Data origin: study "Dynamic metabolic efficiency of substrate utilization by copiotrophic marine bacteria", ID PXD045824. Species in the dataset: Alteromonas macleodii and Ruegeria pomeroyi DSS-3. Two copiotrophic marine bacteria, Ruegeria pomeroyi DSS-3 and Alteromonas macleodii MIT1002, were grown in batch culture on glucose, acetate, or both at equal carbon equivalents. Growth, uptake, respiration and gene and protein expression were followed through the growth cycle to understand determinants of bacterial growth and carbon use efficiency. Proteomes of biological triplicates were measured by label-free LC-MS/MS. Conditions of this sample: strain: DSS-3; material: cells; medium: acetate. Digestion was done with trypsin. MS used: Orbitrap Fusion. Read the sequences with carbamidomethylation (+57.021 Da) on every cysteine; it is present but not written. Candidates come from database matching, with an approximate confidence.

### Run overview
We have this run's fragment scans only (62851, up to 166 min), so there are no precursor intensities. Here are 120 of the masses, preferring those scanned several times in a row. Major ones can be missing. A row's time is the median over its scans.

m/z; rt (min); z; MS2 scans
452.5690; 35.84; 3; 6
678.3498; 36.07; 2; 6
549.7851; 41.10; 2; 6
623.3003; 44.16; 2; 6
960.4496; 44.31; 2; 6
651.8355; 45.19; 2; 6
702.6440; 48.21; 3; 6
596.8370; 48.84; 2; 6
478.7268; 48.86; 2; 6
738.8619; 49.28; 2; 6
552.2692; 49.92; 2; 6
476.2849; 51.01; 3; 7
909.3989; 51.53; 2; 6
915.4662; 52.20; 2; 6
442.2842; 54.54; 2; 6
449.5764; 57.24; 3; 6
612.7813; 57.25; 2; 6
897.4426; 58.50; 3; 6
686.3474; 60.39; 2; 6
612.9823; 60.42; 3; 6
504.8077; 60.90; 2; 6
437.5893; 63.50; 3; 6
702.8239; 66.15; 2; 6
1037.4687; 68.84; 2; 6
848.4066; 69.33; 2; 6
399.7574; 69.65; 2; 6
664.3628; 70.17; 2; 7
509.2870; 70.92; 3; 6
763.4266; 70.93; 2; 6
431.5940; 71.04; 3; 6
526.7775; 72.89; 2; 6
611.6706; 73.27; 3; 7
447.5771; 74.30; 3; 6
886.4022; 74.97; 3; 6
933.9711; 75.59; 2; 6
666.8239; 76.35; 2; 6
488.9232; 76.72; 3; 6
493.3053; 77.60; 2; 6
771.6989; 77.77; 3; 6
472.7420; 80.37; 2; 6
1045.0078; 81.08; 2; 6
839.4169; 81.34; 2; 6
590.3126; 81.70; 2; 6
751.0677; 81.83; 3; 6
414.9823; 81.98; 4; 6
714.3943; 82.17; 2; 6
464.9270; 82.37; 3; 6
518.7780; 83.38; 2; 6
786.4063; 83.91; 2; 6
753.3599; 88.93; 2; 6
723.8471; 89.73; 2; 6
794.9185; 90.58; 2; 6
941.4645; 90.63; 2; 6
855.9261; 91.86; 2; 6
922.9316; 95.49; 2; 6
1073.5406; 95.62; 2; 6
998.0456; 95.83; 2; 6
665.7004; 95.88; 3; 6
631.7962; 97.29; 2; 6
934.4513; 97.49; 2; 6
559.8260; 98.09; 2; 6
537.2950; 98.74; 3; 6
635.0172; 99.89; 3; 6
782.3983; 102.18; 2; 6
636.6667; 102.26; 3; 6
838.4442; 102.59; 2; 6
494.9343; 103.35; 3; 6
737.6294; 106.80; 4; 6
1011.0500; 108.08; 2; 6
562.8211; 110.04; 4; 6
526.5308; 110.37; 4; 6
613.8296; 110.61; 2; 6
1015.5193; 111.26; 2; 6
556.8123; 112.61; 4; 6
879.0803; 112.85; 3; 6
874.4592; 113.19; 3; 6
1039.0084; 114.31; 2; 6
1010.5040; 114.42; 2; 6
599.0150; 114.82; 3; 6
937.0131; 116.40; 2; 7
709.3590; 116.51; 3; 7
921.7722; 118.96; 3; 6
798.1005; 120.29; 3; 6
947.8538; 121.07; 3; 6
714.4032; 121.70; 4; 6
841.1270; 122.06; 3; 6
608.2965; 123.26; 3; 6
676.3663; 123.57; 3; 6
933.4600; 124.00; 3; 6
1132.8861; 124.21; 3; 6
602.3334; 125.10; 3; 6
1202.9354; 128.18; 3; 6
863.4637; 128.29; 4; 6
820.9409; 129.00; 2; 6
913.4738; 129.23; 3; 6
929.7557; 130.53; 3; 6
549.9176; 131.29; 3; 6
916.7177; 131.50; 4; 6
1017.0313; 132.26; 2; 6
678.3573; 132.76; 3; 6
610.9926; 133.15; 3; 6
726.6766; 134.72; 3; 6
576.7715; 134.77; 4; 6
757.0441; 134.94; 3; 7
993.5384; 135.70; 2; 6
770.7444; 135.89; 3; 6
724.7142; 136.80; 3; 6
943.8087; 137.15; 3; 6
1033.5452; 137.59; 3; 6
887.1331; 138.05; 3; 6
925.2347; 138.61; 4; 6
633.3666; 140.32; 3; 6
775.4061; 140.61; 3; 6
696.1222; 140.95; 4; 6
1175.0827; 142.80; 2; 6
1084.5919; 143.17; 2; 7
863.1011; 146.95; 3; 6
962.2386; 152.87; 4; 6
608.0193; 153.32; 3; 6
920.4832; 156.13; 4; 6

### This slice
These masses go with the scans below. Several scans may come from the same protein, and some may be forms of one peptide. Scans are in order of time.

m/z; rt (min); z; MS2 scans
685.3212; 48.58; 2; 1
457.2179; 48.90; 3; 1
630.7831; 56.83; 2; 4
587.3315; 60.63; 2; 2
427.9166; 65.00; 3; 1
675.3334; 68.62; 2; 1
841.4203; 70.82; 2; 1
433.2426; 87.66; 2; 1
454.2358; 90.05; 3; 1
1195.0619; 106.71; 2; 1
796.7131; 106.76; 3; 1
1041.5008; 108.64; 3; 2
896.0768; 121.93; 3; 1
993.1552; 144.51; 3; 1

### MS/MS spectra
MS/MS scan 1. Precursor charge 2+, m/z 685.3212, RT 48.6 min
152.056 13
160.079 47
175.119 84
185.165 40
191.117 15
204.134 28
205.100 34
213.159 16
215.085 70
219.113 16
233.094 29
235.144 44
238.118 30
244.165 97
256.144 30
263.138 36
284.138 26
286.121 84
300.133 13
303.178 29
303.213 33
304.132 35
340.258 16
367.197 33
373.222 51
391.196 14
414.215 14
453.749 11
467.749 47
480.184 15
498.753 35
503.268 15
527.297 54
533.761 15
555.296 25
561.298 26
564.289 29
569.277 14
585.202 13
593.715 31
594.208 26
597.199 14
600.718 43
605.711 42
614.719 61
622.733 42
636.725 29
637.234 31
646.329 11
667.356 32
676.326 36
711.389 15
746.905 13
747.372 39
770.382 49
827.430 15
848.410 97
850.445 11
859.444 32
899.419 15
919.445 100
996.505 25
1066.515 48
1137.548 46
Leading candidate: MTAFATADEEKR - 0.99
What each peak is:
152.056 13 unassigned
160.079 47 unassigned
175.119 84 y1
185.165 40 unassigned
191.117 15 unassigned
204.134 28 unassigned
205.100 34 a2
213.159 16 unassigned
215.085 70 b2-H2O
219.113 16 unassigned
233.094 29 b2
235.144 44 unassigned
238.118 30 unassigned
244.165 97 unassigned
256.144 30 unassigned
263.138 36 unassigned
284.138 26 unassigned
286.121 84 b3-H2O
300.133 13 unassigned
303.178 29 unassigned
303.213 33 y2
304.132 35 b3
340.258 16 unassigned
367.197 33 unassigned
373.222 51 unassigned
391.196 14 int TAFA
414.215 14 unassigned
453.749 11 unassigned
467.749 47 unassigned
480.184 15 unassigned
498.753 35 unassigned
503.268 15 unassigned
527.297 54 unassigned
533.761 15 y9++
555.296 25 unassigned
561.298 26 y4
564.289 29 unassigned
569.277 14 y10++
585.202 13 unassigned
593.715 31 unassigned
594.208 26 unassigned
597.199 14 unassigned
600.718 43 unassigned
605.711 42 unassigned
614.719 61 unassigned
622.733 42 unassigned
636.725 29 unassigned
637.234 31 unassigned
646.329 11 unassigned
667.356 32 unassigned
676.326 36 y5
711.389 15 unassigned
746.905 13 unassigned
747.372 39 unassigned
770.382 49 unassigned
827.430 15 unassigned
848.410 97 y7
850.445 11 unassigned
859.444 32 unassigned
899.419 15 unassigned
919.445 100 y8
996.505 25 unassigned
1066.515 48 y9
1137.548 46 y10

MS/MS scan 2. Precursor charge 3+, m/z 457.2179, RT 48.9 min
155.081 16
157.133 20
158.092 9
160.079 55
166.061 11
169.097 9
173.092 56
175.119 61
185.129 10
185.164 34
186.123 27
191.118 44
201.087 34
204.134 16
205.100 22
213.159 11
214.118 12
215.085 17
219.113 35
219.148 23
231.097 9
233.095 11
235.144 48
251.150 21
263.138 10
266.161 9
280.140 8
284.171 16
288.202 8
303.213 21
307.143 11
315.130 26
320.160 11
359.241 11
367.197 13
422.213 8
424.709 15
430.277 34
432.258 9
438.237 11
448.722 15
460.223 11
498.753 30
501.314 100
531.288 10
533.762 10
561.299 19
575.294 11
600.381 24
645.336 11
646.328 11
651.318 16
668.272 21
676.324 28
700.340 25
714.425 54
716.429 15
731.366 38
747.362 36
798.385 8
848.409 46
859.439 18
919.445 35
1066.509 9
Same neutral mass as scan 1, at another charge and at about the same time. Shared peaks include scan 1's y1, y2, y4, y5, y7, y8, y9 and y9++.
Leading candidate: MTAFATADEEKR - 0.99
What each peak is:
155.081 16 unassigned
157.133 20 unassigned
158.092 9 y1-NH3
160.079 55 unassigned
166.061 11 unassigned
169.097 9 unassigned
173.092 56 unassigned
175.119 61 y1
185.129 10 unassigned
185.164 34 unassigned
186.123 27 unassigned
191.118 44 unassigned
201.087 34 unassigned
204.134 16 unassigned
205.100 22 a2
213.159 11 unassigned
214.118 12 unassigned
215.085 17 b2-H2O
219.113 35 unassigned
219.148 23 unassigned
231.097 9 unassigned
233.095 11 b2
235.144 48 unassigned
251.150 21 unassigned
263.138 10 unassigned
266.161 9 unassigned
280.140 8 unassigned
284.171 16 unassigned
288.202 8 unassigned
303.213 21 y2
307.143 11 unassigned
315.130 26 unassigned
320.160 11 int TAF
359.241 11 unassigned
367.197 13 unassigned
422.213 8 unassigned
424.709 15 y7++
430.277 34 unassigned
432.258 9 y3
438.237 11 unassigned
448.722 15 unassigned
460.223 11 y8++
498.753 30 unassigned
501.314 100 unassigned
531.288 10 unassigned
533.762 10 y9++
561.299 19 y4
575.294 11 unassigned
600.381 24 unassigned
645.336 11 unassigned
646.328 11 unassigned
651.318 16 unassigned
668.272 21 unassigned
676.324 28 y5
700.340 25 unassigned
714.425 54 unassigned
716.429 15 unassigned
731.366 38 unassigned
747.362 36 y6
798.385 8 unassigned
848.409 46 y7
859.439 18 unassigned
919.445 35 y8
1066.509 9 y9
Likely interfering peptide: AENVAAAIR [z=2] - b2 at 201.087; y2 at 288.202; b3 at 315.130; y3 at 359.241; y4 at 430.277; y5 at 501.314; y6 at 600.381; y7 at 714.425

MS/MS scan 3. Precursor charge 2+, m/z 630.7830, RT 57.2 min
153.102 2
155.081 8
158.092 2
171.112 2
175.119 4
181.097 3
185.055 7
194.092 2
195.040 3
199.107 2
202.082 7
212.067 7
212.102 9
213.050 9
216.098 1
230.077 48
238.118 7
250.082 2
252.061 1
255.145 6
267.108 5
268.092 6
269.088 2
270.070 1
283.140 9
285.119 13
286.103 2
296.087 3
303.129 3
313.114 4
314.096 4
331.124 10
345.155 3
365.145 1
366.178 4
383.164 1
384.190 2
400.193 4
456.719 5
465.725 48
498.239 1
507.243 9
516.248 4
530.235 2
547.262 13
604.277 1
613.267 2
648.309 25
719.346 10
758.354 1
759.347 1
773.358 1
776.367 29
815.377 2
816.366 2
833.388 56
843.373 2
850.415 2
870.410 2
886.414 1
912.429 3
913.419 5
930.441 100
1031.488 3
Leading candidate: QSDPGDTTHFR - 0.99
What each peak is:
153.102 2 unassigned
155.081 8 int PG
158.092 2 y1-NH3
171.112 2 unassigned
175.119 4 y1
181.097 3 unassigned
185.055 7 unassigned
194.092 2 unassigned
195.040 3 unassigned
199.107 2 unassigned
202.082 7 unassigned
212.067 7 unassigned
212.102 9 unassigned
213.050 9 unassigned
216.098 1 b2
230.077 48 unassigned
238.118 7 unassigned
250.082 2 unassigned
252.061 1 unassigned
255.145 6 unassigned
267.108 5 unassigned
268.092 6 unassigned
269.088 2 unassigned
270.070 1 unassigned
283.140 9 unassigned
285.119 13 unassigned
286.103 2 unassigned
296.087 3 unassigned
303.129 3 a3
313.114 4 b3-H2O
314.096 4 b3-NH3
331.124 10 b3
345.155 3 unassigned
365.145 1 unassigned
366.178 4 unassigned
383.164 1 unassigned
384.190 2 unassigned
400.193 4 unassigned
456.719 5 y8-H2O++
465.725 48 y8++
498.239 1 unassigned
507.243 9 unassigned
516.248 4 unassigned
530.235 2 unassigned
547.262 13 unassigned
604.277 1 unassigned
613.267 2 unassigned
648.309 25 unassigned
719.346 10 unassigned
758.354 1 y6-H2O
759.347 1 y6-NH3
773.358 1 unassigned
776.367 29 y6
815.377 2 y7-H2O
816.366 2 y7-NH3
833.388 56 y7
843.373 2 unassigned
850.415 2 unassigned
870.410 2 unassigned
886.414 1 unassigned
912.429 3 y8-H2O
913.419 5 y8-NH3
930.441 100 y8
1031.488 3 unassigned

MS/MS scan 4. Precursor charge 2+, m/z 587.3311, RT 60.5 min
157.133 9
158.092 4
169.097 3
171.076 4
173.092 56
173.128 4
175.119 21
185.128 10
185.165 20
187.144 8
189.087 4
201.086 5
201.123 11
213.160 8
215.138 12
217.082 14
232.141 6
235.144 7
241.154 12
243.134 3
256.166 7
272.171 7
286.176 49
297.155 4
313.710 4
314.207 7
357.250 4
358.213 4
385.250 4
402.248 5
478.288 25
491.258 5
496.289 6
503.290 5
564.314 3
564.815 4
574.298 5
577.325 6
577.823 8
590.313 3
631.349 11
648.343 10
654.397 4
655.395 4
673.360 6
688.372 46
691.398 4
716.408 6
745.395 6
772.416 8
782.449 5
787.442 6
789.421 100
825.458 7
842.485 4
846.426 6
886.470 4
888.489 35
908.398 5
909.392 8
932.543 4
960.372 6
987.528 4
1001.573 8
Leading candidate: TALVTGGATGIGR - 0.99
What each peak is:
157.133 9 int AL-CO
158.092 4 y1-NH3
169.097 3 unassigned
171.076 4 unassigned
173.092 56 b2
173.128 4 int VT-CO
175.119 21 y1
185.128 10 int AL
185.165 20 int LV-CO
187.144 8 unassigned
189.087 4 unassigned
201.086 5 unassigned
201.123 11 int VT
213.160 8 int LV
215.138 12 unassigned
217.082 14 unassigned
232.141 6 y2
235.144 7 unassigned
241.154 12 unassigned
243.134 3 unassigned
256.166 7 unassigned
272.171 7 unassigned
286.176 49 b3
297.155 4 unassigned
313.710 4 unassigned
314.207 7 int LVT
357.250 4 unassigned
358.213 4 unassigned
385.250 4 unassigned
402.248 5 y4
478.288 25 unassigned
491.258 5 unassigned
496.289 6 unassigned
503.290 5 y5
564.314 3 unassigned
564.815 4 unassigned
574.298 5 unassigned
577.325 6 unassigned
577.823 8 unassigned
590.313 3 unassigned
631.349 11 y7
648.343 10 unassigned
654.397 4 unassigned
655.395 4 unassigned
673.360 6 unassigned
688.372 46 y8
691.398 4 unassigned
716.408 6 unassigned
745.395 6 unassigned
772.416 8 b9
782.449 5 unassigned
787.442 6 unassigned
789.421 100 y9
825.458 7 unassigned
842.485 4 unassigned
846.426 6 unassigned
886.470 4 unassigned
888.489 35 y10
908.398 5 unassigned
909.392 8 unassigned
932.543 4 unassigned
960.372 6 unassigned
987.528 4 unassigned
1001.573 8 y11

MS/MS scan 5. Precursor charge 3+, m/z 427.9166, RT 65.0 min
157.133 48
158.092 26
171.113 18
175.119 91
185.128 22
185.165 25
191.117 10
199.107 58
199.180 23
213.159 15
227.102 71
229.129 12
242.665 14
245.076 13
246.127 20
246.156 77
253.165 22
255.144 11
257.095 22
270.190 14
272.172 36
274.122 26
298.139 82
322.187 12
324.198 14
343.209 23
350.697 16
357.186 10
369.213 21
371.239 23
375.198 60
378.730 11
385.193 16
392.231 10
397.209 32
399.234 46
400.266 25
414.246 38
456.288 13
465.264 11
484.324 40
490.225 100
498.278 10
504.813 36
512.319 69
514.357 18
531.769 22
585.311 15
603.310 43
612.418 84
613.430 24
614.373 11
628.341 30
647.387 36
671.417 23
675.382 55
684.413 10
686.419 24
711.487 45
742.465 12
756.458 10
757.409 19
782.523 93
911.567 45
Leading candidate: LCPEAVVIKPR - 0.99
What each peak is:
157.133 48 unassigned
158.092 26 y1-NH3
171.113 18 unassigned
175.119 91 y1
185.128 22 unassigned
185.165 25 unassigned
191.117 10 unassigned
199.107 58 unassigned
199.180 23 unassigned
213.159 15 unassigned
227.102 71 unassigned
229.129 12 unassigned
242.665 14 unassigned
245.076 13 unassigned
246.127 20 a2
246.156 77 unassigned
253.165 22 unassigned
255.144 11 y2-NH3
257.095 22 unassigned
270.190 14 unassigned
272.172 36 y2
274.122 26 b2
298.139 82 int PEA
322.187 12 unassigned
324.198 14 unassigned
343.209 23 unassigned
350.697 16 unassigned
357.186 10 unassigned
369.213 21 unassigned
371.239 23 unassigned
375.198 60 unassigned
378.730 11 unassigned
385.193 16 unassigned
392.231 10 unassigned
397.209 32 int PEAV
399.234 46 unassigned
400.266 25 y3
414.246 38 unassigned
456.288 13 y8++
465.264 11 unassigned
484.324 40 unassigned
490.225 100 unassigned
498.278 10 unassigned
504.813 36 y9++
512.319 69 unassigned
514.357 18 unassigned
531.769 22 unassigned
585.311 15 unassigned
603.310 43 unassigned
612.418 84 y5
613.430 24 unassigned
614.373 11 unassigned
628.341 30 unassigned
647.387 36 unassigned
671.417 23 unassigned
675.382 55 unassigned
684.413 10 unassigned
686.419 24 unassigned
711.487 45 y6
742.465 12 unassigned
756.458 10 unassigned
757.409 19 unassigned
782.523 93 y7
911.567 45 y8
Likely interfering peptide: LREIYLDEAR [z=3] - y2 at 246.156; b2 at 270.190; y3 at 375.198; b3 at 399.234; y4 at 490.225; b4 at 512.319; y5 at 603.310; b5 at 675.382

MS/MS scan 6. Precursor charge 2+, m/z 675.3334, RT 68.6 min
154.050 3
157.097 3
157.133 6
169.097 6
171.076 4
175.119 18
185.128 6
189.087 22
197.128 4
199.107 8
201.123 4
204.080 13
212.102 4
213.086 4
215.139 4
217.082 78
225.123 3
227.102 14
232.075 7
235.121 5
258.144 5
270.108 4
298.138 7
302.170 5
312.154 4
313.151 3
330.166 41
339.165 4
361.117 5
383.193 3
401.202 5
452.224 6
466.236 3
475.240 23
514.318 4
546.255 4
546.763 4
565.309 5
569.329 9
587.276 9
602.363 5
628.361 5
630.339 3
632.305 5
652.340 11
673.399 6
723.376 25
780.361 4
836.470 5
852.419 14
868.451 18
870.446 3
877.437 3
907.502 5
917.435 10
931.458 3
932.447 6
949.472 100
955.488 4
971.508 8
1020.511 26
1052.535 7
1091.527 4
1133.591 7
Leading candidate: SEIAPEASLYNR - 0.90
What each peak is:
154.050 3 unassigned
157.097 3 unassigned
157.133 6 int IA-CO
169.097 6 int AP
171.076 4 unassigned
175.119 18 y1
185.128 6 int IA
189.087 22 a2
197.128 4 unassigned
199.107 8 int PE-CO
201.123 4 int SL
204.080 13 unassigned
212.102 4 unassigned
213.086 4 unassigned
215.139 4 unassigned
217.082 78 b2
225.123 3 unassigned
227.102 14 int PE
232.075 7 unassigned
235.121 5 unassigned
258.144 5 unassigned
270.108 4 unassigned
298.138 7 int APE
302.170 5 a3
312.154 4 b3-H2O
313.151 3 unassigned
330.166 41 b3
339.165 4 unassigned
361.117 5 unassigned
383.193 3 b4-H2O
401.202 5 b4
452.224 6 y3
466.236 3 y8-H2O++
475.240 23 y8++
514.318 4 unassigned
546.255 4 unassigned
546.763 4 unassigned
565.309 5 y4
569.329 9 unassigned
587.276 9 unassigned
602.363 5 unassigned
628.361 5 unassigned
630.339 3 unassigned
632.305 5 unassigned
652.340 11 y5
673.399 6 unassigned
723.376 25 y6
780.361 4 unassigned
836.470 5 unassigned
852.419 14 y7
868.451 18 unassigned
870.446 3 unassigned
877.437 3 unassigned
907.502 5 unassigned
917.435 10 unassigned
931.458 3 y8-H2O
932.447 6 y8-NH3
949.472 100 y8
955.488 4 unassigned
971.508 8 unassigned
1020.511 26 y9
1052.535 7 unassigned
1091.527 4 unassigned
1133.591 7 y10

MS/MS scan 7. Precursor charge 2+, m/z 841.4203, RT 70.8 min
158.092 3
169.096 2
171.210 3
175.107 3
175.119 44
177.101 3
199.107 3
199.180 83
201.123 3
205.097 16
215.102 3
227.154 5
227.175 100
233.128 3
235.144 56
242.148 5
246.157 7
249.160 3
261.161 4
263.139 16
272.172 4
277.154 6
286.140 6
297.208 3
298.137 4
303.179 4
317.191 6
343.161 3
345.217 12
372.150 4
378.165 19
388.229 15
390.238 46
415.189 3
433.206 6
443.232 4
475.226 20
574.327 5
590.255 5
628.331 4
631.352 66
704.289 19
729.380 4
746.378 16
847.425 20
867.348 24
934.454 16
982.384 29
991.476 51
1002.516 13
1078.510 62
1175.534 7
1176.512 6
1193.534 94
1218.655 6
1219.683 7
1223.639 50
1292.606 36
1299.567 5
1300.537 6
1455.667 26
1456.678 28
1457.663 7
Leading candidate: LIYVDSGSTDGSVAAAR - 0.99
What each peak is:
158.092 3 y1-NH3
169.096 2 unassigned
171.210 3 unassigned
175.107 3 unassigned
175.119 44 y1
177.101 3 unassigned
199.107 3 unassigned
199.180 83 a2
201.123 3 unassigned
205.097 16 unassigned
215.102 3 int VD
227.154 5 unassigned
227.175 100 b2
233.128 3 unassigned
235.144 56 int YV-CO
242.148 5 int VAA
246.157 7 y2
249.160 3 int IY-CO
261.161 4 unassigned
263.139 16 int YV
272.172 4 unassigned
277.154 6 int IY
286.140 6 unassigned
297.208 3 unassigned
298.137 4 unassigned
303.179 4 unassigned
317.191 6 y3
343.161 3 unassigned
345.217 12 unassigned
372.150 4 unassigned
378.165 19 int YVD
388.229 15 y4
390.238 46 b3
415.189 3 unassigned
433.206 6 unassigned
443.232 4 unassigned
475.226 20 unassigned
574.327 5 y6
590.255 5 unassigned
628.331 4 unassigned
631.352 66 y7
704.289 19 unassigned
729.380 4 unassigned
746.378 16 y8
847.425 20 y9
867.348 24 unassigned
934.454 16 y10
982.384 29 unassigned
991.476 51 y11
1002.516 13 unassigned
1078.510 62 y12
1175.534 7 y13-H2O
1176.512 6 y13-NH3
1193.534 94 y13
1218.655 6 unassigned
1219.683 7 unassigned
1223.639 50 unassigned
1292.606 36 y14
1299.567 5 unassigned
1300.537 6 unassigned
1455.667 26 y15
1456.678 28 y15 isotope
1457.663 7 unassigned

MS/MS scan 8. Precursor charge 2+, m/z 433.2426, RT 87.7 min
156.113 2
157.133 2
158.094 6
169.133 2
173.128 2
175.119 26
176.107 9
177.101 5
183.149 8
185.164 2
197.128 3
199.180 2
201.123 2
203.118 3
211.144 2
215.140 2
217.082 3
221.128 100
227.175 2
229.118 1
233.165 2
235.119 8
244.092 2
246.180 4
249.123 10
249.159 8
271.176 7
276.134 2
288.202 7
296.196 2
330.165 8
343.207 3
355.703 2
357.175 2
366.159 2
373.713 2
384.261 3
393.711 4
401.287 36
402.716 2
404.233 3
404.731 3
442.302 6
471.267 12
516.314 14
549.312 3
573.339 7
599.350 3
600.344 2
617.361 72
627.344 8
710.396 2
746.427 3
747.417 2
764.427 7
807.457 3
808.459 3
Leading candidate: TFTDLLR - 0.99
What each peak is:
156.113 2 unassigned
157.133 2 unassigned
158.094 6 y1-NH3
169.133 2 unassigned
173.128 2 unassigned
175.119 26 y1
176.107 9 unassigned
177.101 5 unassigned
183.149 8 unassigned
185.164 2 unassigned
197.128 3 unassigned
199.180 2 int LL-CO
201.123 2 int DL-CO
203.118 3 unassigned
211.144 2 unassigned
215.140 2 unassigned
217.082 3 int TD
221.128 100 a2
227.175 2 int LL
229.118 1 int DL
233.165 2 unassigned
235.119 8 unassigned
244.092 2 unassigned
246.180 4 unassigned
249.123 10 b2
249.159 8 unassigned
271.176 7 y2-NH3
276.134 2 unassigned
288.202 7 y2
296.196 2 unassigned
330.165 8 int TDL
343.207 3 unassigned
355.703 2 unassigned
357.175 2 unassigned
366.159 2 unassigned
373.713 2 y6-H2O++
384.261 3 y3-NH3
393.711 4 unassigned
401.287 36 y3
402.716 2 unassigned
404.233 3 unassigned
404.731 3 unassigned
442.302 6 unassigned
471.267 12 unassigned
516.314 14 y4
549.312 3 unassigned
573.339 7 unassigned
599.350 3 y5-H2O
600.344 2 unassigned
617.361 72 y5
627.344 8 unassigned
710.396 2 unassigned
746.427 3 unassigned
747.417 2 unassigned
764.427 7 y6
807.457 3 unassigned
808.459 3 unassigned
Likely interfering peptide: IYPLPHMPVVK [z=3] - y2 at 246.180; y4 at 442.302; y5 at 573.339; y6 at 710.396; y7 at 807.457

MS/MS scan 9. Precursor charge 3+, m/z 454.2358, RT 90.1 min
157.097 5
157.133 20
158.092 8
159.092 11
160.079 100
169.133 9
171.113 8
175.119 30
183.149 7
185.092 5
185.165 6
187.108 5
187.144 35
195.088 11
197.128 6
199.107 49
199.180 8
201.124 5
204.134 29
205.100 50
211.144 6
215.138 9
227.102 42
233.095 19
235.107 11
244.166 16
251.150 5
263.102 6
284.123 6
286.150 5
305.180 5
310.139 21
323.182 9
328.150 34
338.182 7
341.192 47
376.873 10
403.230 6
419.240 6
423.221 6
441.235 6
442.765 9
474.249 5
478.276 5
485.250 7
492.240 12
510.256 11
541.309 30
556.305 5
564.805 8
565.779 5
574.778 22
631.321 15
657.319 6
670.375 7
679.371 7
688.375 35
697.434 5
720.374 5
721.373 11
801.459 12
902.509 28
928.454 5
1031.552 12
Leading candidate: MTPETLFSLHGK - 0.99
What each peak is:
157.097 5 unassigned
157.133 20 unassigned
158.092 8 unassigned
159.092 11 unassigned
160.079 100 unassigned
169.133 9 unassigned
171.113 8 unassigned
175.119 30 unassigned
183.149 7 unassigned
185.092 5 unassigned
185.165 6 unassigned
187.108 5 y2-NH3
187.144 35 unassigned
195.088 11 unassigned
197.128 6 unassigned
199.107 49 unassigned
199.180 8 unassigned
201.124 5 unassigned
204.134 29 y2
205.100 50 a2
211.144 6 unassigned
215.138 9 unassigned
227.102 42 unassigned
233.095 19 b2
235.107 11 unassigned
244.166 16 unassigned
251.150 5 unassigned
263.102 6 unassigned
284.123 6 unassigned
286.150 5 unassigned
305.180 5 unassigned
310.139 21 int TPE-H2O
323.182 9 y3-H2O
328.150 34 int TPE
338.182 7 int SLH
341.192 47 y3
376.873 10 y10+++
403.230 6 unassigned
419.240 6 unassigned
423.221 6 unassigned
441.235 6 int PETL
442.765 9 unassigned
474.249 5 unassigned
478.276 5 unassigned
485.250 7 int FSLH
492.240 12 unassigned
510.256 11 unassigned
541.309 30 y5
556.305 5 unassigned
564.805 8 y10++
565.779 5 unassigned
574.778 22 unassigned
631.321 15 unassigned
657.319 6 unassigned
670.375 7 unassigned
679.371 7 unassigned
688.375 35 y6
697.434 5 unassigned
720.374 5 unassigned
721.373 11 unassigned
801.459 12 y7
902.509 28 y8
928.454 5 unassigned
1031.552 12 y9

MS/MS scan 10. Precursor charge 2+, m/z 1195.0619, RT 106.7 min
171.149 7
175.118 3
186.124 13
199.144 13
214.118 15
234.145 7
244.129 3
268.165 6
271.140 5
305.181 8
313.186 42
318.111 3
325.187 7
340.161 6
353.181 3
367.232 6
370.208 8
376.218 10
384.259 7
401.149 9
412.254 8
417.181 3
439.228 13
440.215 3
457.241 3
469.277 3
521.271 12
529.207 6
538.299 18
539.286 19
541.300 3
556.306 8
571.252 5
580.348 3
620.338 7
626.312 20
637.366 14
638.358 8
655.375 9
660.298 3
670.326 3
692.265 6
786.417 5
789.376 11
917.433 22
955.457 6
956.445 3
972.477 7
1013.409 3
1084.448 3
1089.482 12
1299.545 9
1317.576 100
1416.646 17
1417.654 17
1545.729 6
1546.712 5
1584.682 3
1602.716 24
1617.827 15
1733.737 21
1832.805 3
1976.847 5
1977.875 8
Leading candidate: VVNVGSVMGEVPMGDGAYSYAASK as its M+1 isotope - 0.99
What each peak is:
171.149 7 a2
175.118 3 unassigned
186.124 13 int VN-CO
199.144 13 b2
214.118 15 int VN
234.145 7 y2
244.129 3 int VGS
268.165 6 unassigned
271.140 5 int NVG
305.181 8 y3
313.186 42 b3
318.111 3 int MGE
325.187 7 unassigned
340.161 6 unassigned
353.181 3 unassigned
367.232 6 unassigned
370.208 8 int VNVG
376.218 10 y4
384.259 7 a4
401.149 9 int PMGD
412.254 8 b4
417.181 3 int VMGE
439.228 13 unassigned
440.215 3 unassigned
457.241 3 unassigned
469.277 3 b5
521.271 12 y5-H2O
529.207 6 int PMGDGA
538.299 18 b6-H2O
539.286 19 y5
541.300 3 unassigned
556.306 8 b6
571.252 5 unassigned
580.348 3 unassigned
620.338 7 unassigned
626.312 20 y6
637.366 14 b7-H2O
638.358 8 unassigned
655.375 9 b7
660.298 3 unassigned
670.326 3 unassigned
692.265 6 unassigned
786.417 5 b8
789.376 11 y7
917.433 22 y9
955.457 6 b10-NH3
956.445 3 unassigned
972.477 7 b10
1013.409 3 unassigned
1084.448 3 unassigned
1089.482 12 y11
1299.545 9 unassigned
1317.576 100 y13
1416.646 17 y14
1417.654 17 y14 isotope
1545.729 6 unassigned
1546.712 5 unassigned
1584.682 3 y16-H2O
1602.716 24 y16
1617.827 15 unassigned
1733.737 21 y17
1832.805 3 y18
1976.847 5 y20
1977.875 8 unassigned

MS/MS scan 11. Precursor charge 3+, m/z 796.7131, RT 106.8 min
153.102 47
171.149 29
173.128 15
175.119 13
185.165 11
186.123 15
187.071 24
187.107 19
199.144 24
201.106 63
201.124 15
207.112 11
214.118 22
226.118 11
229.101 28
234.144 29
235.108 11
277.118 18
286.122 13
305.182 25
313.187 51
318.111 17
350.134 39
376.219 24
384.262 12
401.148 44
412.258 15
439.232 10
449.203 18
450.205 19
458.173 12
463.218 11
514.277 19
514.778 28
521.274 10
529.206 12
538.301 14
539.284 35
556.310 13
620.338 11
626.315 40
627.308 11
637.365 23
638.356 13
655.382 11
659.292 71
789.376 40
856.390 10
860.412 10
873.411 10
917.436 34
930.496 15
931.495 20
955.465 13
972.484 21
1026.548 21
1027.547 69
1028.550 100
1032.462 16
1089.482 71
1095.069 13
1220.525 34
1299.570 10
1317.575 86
Leading candidate: VVNVGSVMGEVPMGDGAYSYAASK - 0.99
What each peak is:
153.102 47 unassigned
171.149 29 a2
173.128 15 unassigned
175.119 13 unassigned
185.165 11 unassigned
186.123 15 int VN-CO
187.071 24 int GE
187.107 19 int SV
199.144 24 b2
201.106 63 int PM-CO
201.124 15 unassigned
207.112 11 int AY-CO
214.118 22 int VN
226.118 11 unassigned
229.101 28 int PM
234.144 29 y2
235.108 11 int AY
277.118 18 unassigned
286.122 13 int PMG
305.182 25 y3
313.187 51 b3
318.111 17 int MGE
350.134 39 unassigned
376.219 24 y4
384.262 12 a4
401.148 44 int PMGD
412.258 15 b4
439.232 10 unassigned
449.203 18 unassigned
450.205 19 unassigned
458.173 12 int PMGDG
463.218 11 unassigned
514.277 19 unassigned
514.778 28 unassigned
521.274 10 y5-H2O
529.206 12 int PMGDGA
538.301 14 b6-H2O
539.284 35 y5
556.310 13 b6
620.338 11 unassigned
626.315 40 y6
627.308 11 unassigned
637.365 23 b7-H2O
638.356 13 b7-NH3
655.382 11 b7
659.292 71 y13++
789.376 40 y7
856.390 10 unassigned
860.412 10 y8
873.411 10 unassigned
917.436 34 y9
930.496 15 unassigned
931.495 20 unassigned
955.465 13 unassigned
972.484 21 b10
1026.548 21 unassigned
1027.547 69 unassigned
1028.550 100 unassigned
1032.462 16 y10
1089.482 71 y11
1095.069 13 unassigned
1220.525 34 y12
1299.570 10 y13-H2O
1317.575 86 y13

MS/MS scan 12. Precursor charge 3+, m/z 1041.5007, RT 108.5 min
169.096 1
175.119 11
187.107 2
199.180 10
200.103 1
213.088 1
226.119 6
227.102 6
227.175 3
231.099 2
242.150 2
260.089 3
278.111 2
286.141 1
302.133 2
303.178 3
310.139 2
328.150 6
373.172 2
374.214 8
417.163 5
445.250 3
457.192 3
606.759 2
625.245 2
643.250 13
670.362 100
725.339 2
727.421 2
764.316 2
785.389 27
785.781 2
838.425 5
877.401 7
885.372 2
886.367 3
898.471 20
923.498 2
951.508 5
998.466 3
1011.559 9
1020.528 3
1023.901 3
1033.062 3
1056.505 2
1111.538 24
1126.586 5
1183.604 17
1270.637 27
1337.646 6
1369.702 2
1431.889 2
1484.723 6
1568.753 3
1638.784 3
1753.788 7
Leading candidate: LLGCGLSHLCPETEADVSGDLLDPQAAQR - 0.99
What each peak is:
169.096 1 int VS-H2O
175.119 11 y1
187.107 2 int VS
199.180 10 a2
200.103 1 int QA
213.088 1 int DP
226.119 6 int PQ
227.102 6 int PE
227.175 3 b2
231.099 2 int ET
242.150 2 unassigned
260.089 3 int SGD
278.111 2 unassigned
286.141 1 int ADV
302.133 2 int TEA
303.178 3 y2
310.139 2 int PET-H2O
328.150 6 int PET
373.172 2 int ADVS
374.214 8 y3
417.163 5 int TEAD
445.250 3 y4
457.192 3 int PETE
606.759 2 unassigned
625.245 2 unassigned
643.250 13 unassigned
670.362 100 y6
725.339 2 unassigned
727.421 2 unassigned
764.316 2 unassigned
785.389 27 y7
785.781 2 unassigned
838.425 5 b8
877.401 7 b16++
885.372 2 unassigned
886.367 3 unassigned
898.471 20 y8
923.498 2 unassigned
951.508 5 b9
998.466 3 unassigned
1011.559 9 y9
1020.528 3 unassigned
1023.901 3 unassigned
1033.062 3 unassigned
1056.505 2 unassigned
1111.538 24 b10
1126.586 5 y10
1183.604 17 y11
1270.637 27 y12
1337.646 6 b12
1369.702 2 y13
1431.889 2 unassigned
1484.723 6 y14
1568.753 3 unassigned
1638.784 3 unassigned
1753.788 7 b16

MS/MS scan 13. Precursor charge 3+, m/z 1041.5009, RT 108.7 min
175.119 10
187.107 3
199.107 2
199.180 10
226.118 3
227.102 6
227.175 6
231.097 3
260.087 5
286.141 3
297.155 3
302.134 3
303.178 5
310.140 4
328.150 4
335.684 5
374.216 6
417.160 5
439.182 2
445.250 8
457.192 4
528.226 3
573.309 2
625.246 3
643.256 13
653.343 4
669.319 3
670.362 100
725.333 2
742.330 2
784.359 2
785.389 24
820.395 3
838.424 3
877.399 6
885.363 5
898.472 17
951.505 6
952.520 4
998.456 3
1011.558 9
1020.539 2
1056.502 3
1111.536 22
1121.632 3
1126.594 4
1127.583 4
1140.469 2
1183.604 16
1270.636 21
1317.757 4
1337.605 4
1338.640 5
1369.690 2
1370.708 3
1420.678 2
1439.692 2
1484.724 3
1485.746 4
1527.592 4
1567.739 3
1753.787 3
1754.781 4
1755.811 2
The same precursor as scan 12 and at about the same time. The peaks in common include scan 12's y6, y7, y8, y9, y10, y11, y12 and y14.
Leading candidate: LLGCGLSHLCPETEADVSGDLLDPQAAQR - 0.99
What each peak is:
175.119 10 y1
187.107 3 int VS
199.107 2 int PE-CO
199.180 10 a2
226.118 3 int PQ
227.102 6 int PE
227.175 6 b2
231.097 3 int ET
260.087 5 int SGD
286.141 3 int ADV
297.155 3 int PQA
302.134 3 int TEA
303.178 5 y2
310.140 4 int PET-H2O
328.150 4 int PET
335.684 5 y6++
374.216 6 y3
417.160 5 int TEAD
439.182 2 unassigned
445.250 8 y4
457.192 4 int PETE
528.226 3 int PETEA
573.309 2 y5
625.246 3 unassigned
643.256 13 int PETEAD
653.343 4 unassigned
669.319 3 b12++
670.362 100 y6
725.333 2 unassigned
742.330 2 unassigned
784.359 2 b14++
785.389 24 y7
820.395 3 unassigned
838.424 3 b8
877.399 6 b16++
885.363 5 unassigned
898.472 17 y8
951.505 6 b9
952.520 4 unassigned
998.456 3 unassigned
1011.558 9 y9
1020.539 2 unassigned
1056.502 3 unassigned
1111.536 22 b10
1121.632 3 unassigned
1126.594 4 y10
1127.583 4 unassigned
1140.469 2 unassigned
1183.604 16 y11
1270.636 21 y12
1317.757 4 unassigned
1337.605 4 unassigned
1338.640 5 unassigned
1369.690 2 unassigned
1370.708 3 unassigned
1420.678 2 b13-H2O
1439.692 2 unassigned
1484.724 3 y14
1485.746 4 unassigned
1527.592 4 unassigned
1567.739 3 unassigned
1753.787 3 b16
1754.781 4 b16 isotope
1755.811 2 unassigned

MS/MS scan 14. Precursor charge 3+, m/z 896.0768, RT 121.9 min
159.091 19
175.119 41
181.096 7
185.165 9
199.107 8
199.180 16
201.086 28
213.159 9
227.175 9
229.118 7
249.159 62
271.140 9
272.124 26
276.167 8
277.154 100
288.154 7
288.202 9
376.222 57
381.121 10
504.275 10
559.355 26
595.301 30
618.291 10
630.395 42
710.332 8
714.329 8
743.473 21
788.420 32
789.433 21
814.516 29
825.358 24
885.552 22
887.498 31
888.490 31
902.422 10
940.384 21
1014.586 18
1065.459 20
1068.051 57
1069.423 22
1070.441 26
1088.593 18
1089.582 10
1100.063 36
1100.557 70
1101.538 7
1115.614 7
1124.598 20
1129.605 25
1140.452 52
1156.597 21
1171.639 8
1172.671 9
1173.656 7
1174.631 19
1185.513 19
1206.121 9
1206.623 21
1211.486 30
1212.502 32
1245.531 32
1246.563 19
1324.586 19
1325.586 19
Leading candidate: AEAFAQAGGFDPTVIAAEDDDFCLR - 0.99
What each peak is:
159.091 19 unassigned
175.119 41 y1
181.096 7 unassigned
185.165 9 unassigned
199.107 8 unassigned
199.180 16 unassigned
201.086 28 b2
213.159 9 unassigned
227.175 9 unassigned
229.118 7 unassigned
249.159 62 unassigned
271.140 9 int AQA
272.124 26 b3
276.167 8 unassigned
277.154 100 unassigned
288.154 7 unassigned
288.202 9 y2
376.222 57 unassigned
381.121 10 unassigned
504.275 10 unassigned
559.355 26 unassigned
595.301 30 y4
618.291 10 b6
630.395 42 unassigned
710.332 8 y5
714.329 8 unassigned
743.473 21 unassigned
788.420 32 unassigned
789.433 21 unassigned
814.516 29 unassigned
825.358 24 y6
885.552 22 unassigned
887.498 31 unassigned
888.490 31 unassigned
902.422 10 unassigned
940.384 21 y7
1014.586 18 unassigned
1065.459 20 b11
1068.051 57 unassigned
1069.423 22 y8
1070.441 26 unassigned
1088.593 18 unassigned
1089.582 10 unassigned
1100.063 36 unassigned
1100.557 70 unassigned
1101.538 7 unassigned
1115.614 7 unassigned
1124.598 20 unassigned
1129.605 25 unassigned
1140.452 52 y9
1156.597 21 unassigned
1171.639 8 unassigned
1172.671 9 unassigned
1173.656 7 unassigned
1174.631 19 unassigned
1185.513 19 unassigned
1206.121 9 unassigned
1206.623 21 unassigned
1211.486 30 y10
1212.502 32 unassigned
1245.531 32 unassigned
1246.563 19 unassigned
1324.586 19 y11
1325.586 19 y11 isotope

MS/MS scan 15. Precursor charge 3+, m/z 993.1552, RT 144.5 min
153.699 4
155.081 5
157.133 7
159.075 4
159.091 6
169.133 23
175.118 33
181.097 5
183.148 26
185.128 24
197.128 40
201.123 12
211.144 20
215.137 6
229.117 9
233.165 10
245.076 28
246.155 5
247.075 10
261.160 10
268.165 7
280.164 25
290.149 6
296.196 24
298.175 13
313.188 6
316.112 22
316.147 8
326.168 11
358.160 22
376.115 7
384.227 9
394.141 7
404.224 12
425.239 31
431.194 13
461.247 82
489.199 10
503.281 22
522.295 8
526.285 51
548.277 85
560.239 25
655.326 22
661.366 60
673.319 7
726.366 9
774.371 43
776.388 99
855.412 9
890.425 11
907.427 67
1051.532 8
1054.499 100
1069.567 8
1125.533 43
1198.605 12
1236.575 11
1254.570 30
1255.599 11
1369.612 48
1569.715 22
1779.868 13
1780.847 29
Leading candidate: ALMDELTPVVEPLSLDEAFMDLSGTQR - 0.99
What each peak is:
153.699 4 unassigned
155.081 5 unassigned
157.133 7 a2
159.075 4 int GT
159.091 6 unassigned
169.133 23 int PV-CO
175.118 33 y1
181.097 5 unassigned
183.148 26 int PL-CO
185.128 24 b2
197.128 40 int PV
201.123 12 int LS
211.144 20 int PL
215.137 6 int LT
229.117 9 int VE
233.165 10 unassigned
245.076 28 int DE
246.155 5 unassigned
247.075 10 int MD
261.160 10 unassigned
268.165 7 unassigned
280.164 25 int TPV-H2O
290.149 6 unassigned
296.196 24 int PVV
298.175 13 int TPV
313.188 6 unassigned
316.112 22 int DEA
316.147 8 int SLD
326.168 11 int VEP
358.160 22 int DEL
376.115 7 int MDE
384.227 9 unassigned
394.141 7 int FMD
404.224 12 y3
425.239 31 int PVVE
431.194 13 b4
461.247 82 y4
489.199 10 int LMDE
503.281 22 unassigned
522.295 8 unassigned
526.285 51 int PLSLD
548.277 85 y5
560.239 25 b5
655.326 22 int PLSLDE
661.366 60 y6
673.319 7 b6
726.366 9 unassigned
774.371 43 b7
776.388 99 y7
855.412 9 unassigned
890.425 11 y16++
907.427 67 y8
1051.532 8 b10-H2O
1054.499 100 y9
1069.567 8 b10
1125.533 43 y10
1198.605 12 b11
1236.575 11 y11-H2O
1254.570 30 y11
1255.599 11 unassigned
1369.612 48 y12
1569.715 22 y14
1779.868 13 y16
1780.847 29 unassigned

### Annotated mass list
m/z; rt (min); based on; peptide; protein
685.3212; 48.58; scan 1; MTAFATADEEKR; Oxidoreductase, short chain dehydrogenase/reductase family (Q5LS04)
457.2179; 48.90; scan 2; MTAFATADEEKR; Oxidoreductase, short chain dehydrogenase/reductase family (Q5LS04)
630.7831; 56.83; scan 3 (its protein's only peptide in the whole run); QSDPGDTTHFR; Alanine glycine permease (A0A126Q305) (rests on one peptide)
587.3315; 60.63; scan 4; TALVTGGATGIGR; Oxidoreductase, short chain dehydrogenase/reductase family (Q5LS04)
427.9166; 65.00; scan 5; LCPEAVVIKPR; dinB
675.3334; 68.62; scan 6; SEIAPEASLYNR; Glycosyl transferase, group 2 family protein (Q5LV49)
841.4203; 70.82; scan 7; LIYVDSGSTDGSVAAAR; Glycosyl transferase, group 2 family protein (Q5LV49)
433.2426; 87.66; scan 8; TFTDLLR; dinB
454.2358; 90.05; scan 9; MTPETLFSLHGK; Oxidoreductase, short chain dehydrogenase/reductase family (Q5LS04)
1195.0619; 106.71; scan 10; VVNVGSVMGEVPMGDGAYSYAASK as its M+1 isotope; Oxidoreductase, short chain dehydrogenase/reductase family (Q5LS04)
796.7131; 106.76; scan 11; VVNVGSVMGEVPMGDGAYSYAASK; Oxidoreductase, short chain dehydrogenase/reductase family (Q5LS04)
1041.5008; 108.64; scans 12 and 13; LLGCGLSHLCPETEADVSGDLLDPQAAQR; dinB
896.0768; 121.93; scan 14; AEAFAQAGGFDPTVIAAEDDDFCLR; Glycosyl transferase, group 2 family protein (Q5LV49)
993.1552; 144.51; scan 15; ALMDELTPVVEPLSLDEAFMDLSGTQR; dinB

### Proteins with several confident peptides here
- Scans 1, 2, 4, 9, 10 and 11: 4 peptides of Oxidoreductase, short chain dehydrogenase/reductase family (SPO1966, Q5LS04). These scans cover residues 1-25, 148-171 and 204-215 of its 272 residues.
- Scans 5, 8, 12, 13 and 15: 4 peptides of DNA polymerase IV (dinB, Q5LND1). These scans cover residues 99-109, 122-148, 234-240 and 366-394 of its 420 residues.
- Scans 6, 7 and 14: 3 peptides of Glycosyl transferase, group 2 family protein (SPO0853, Q5LV49). These scans cover residues 30-46, 118-129 and 153-177 of its 321 residues.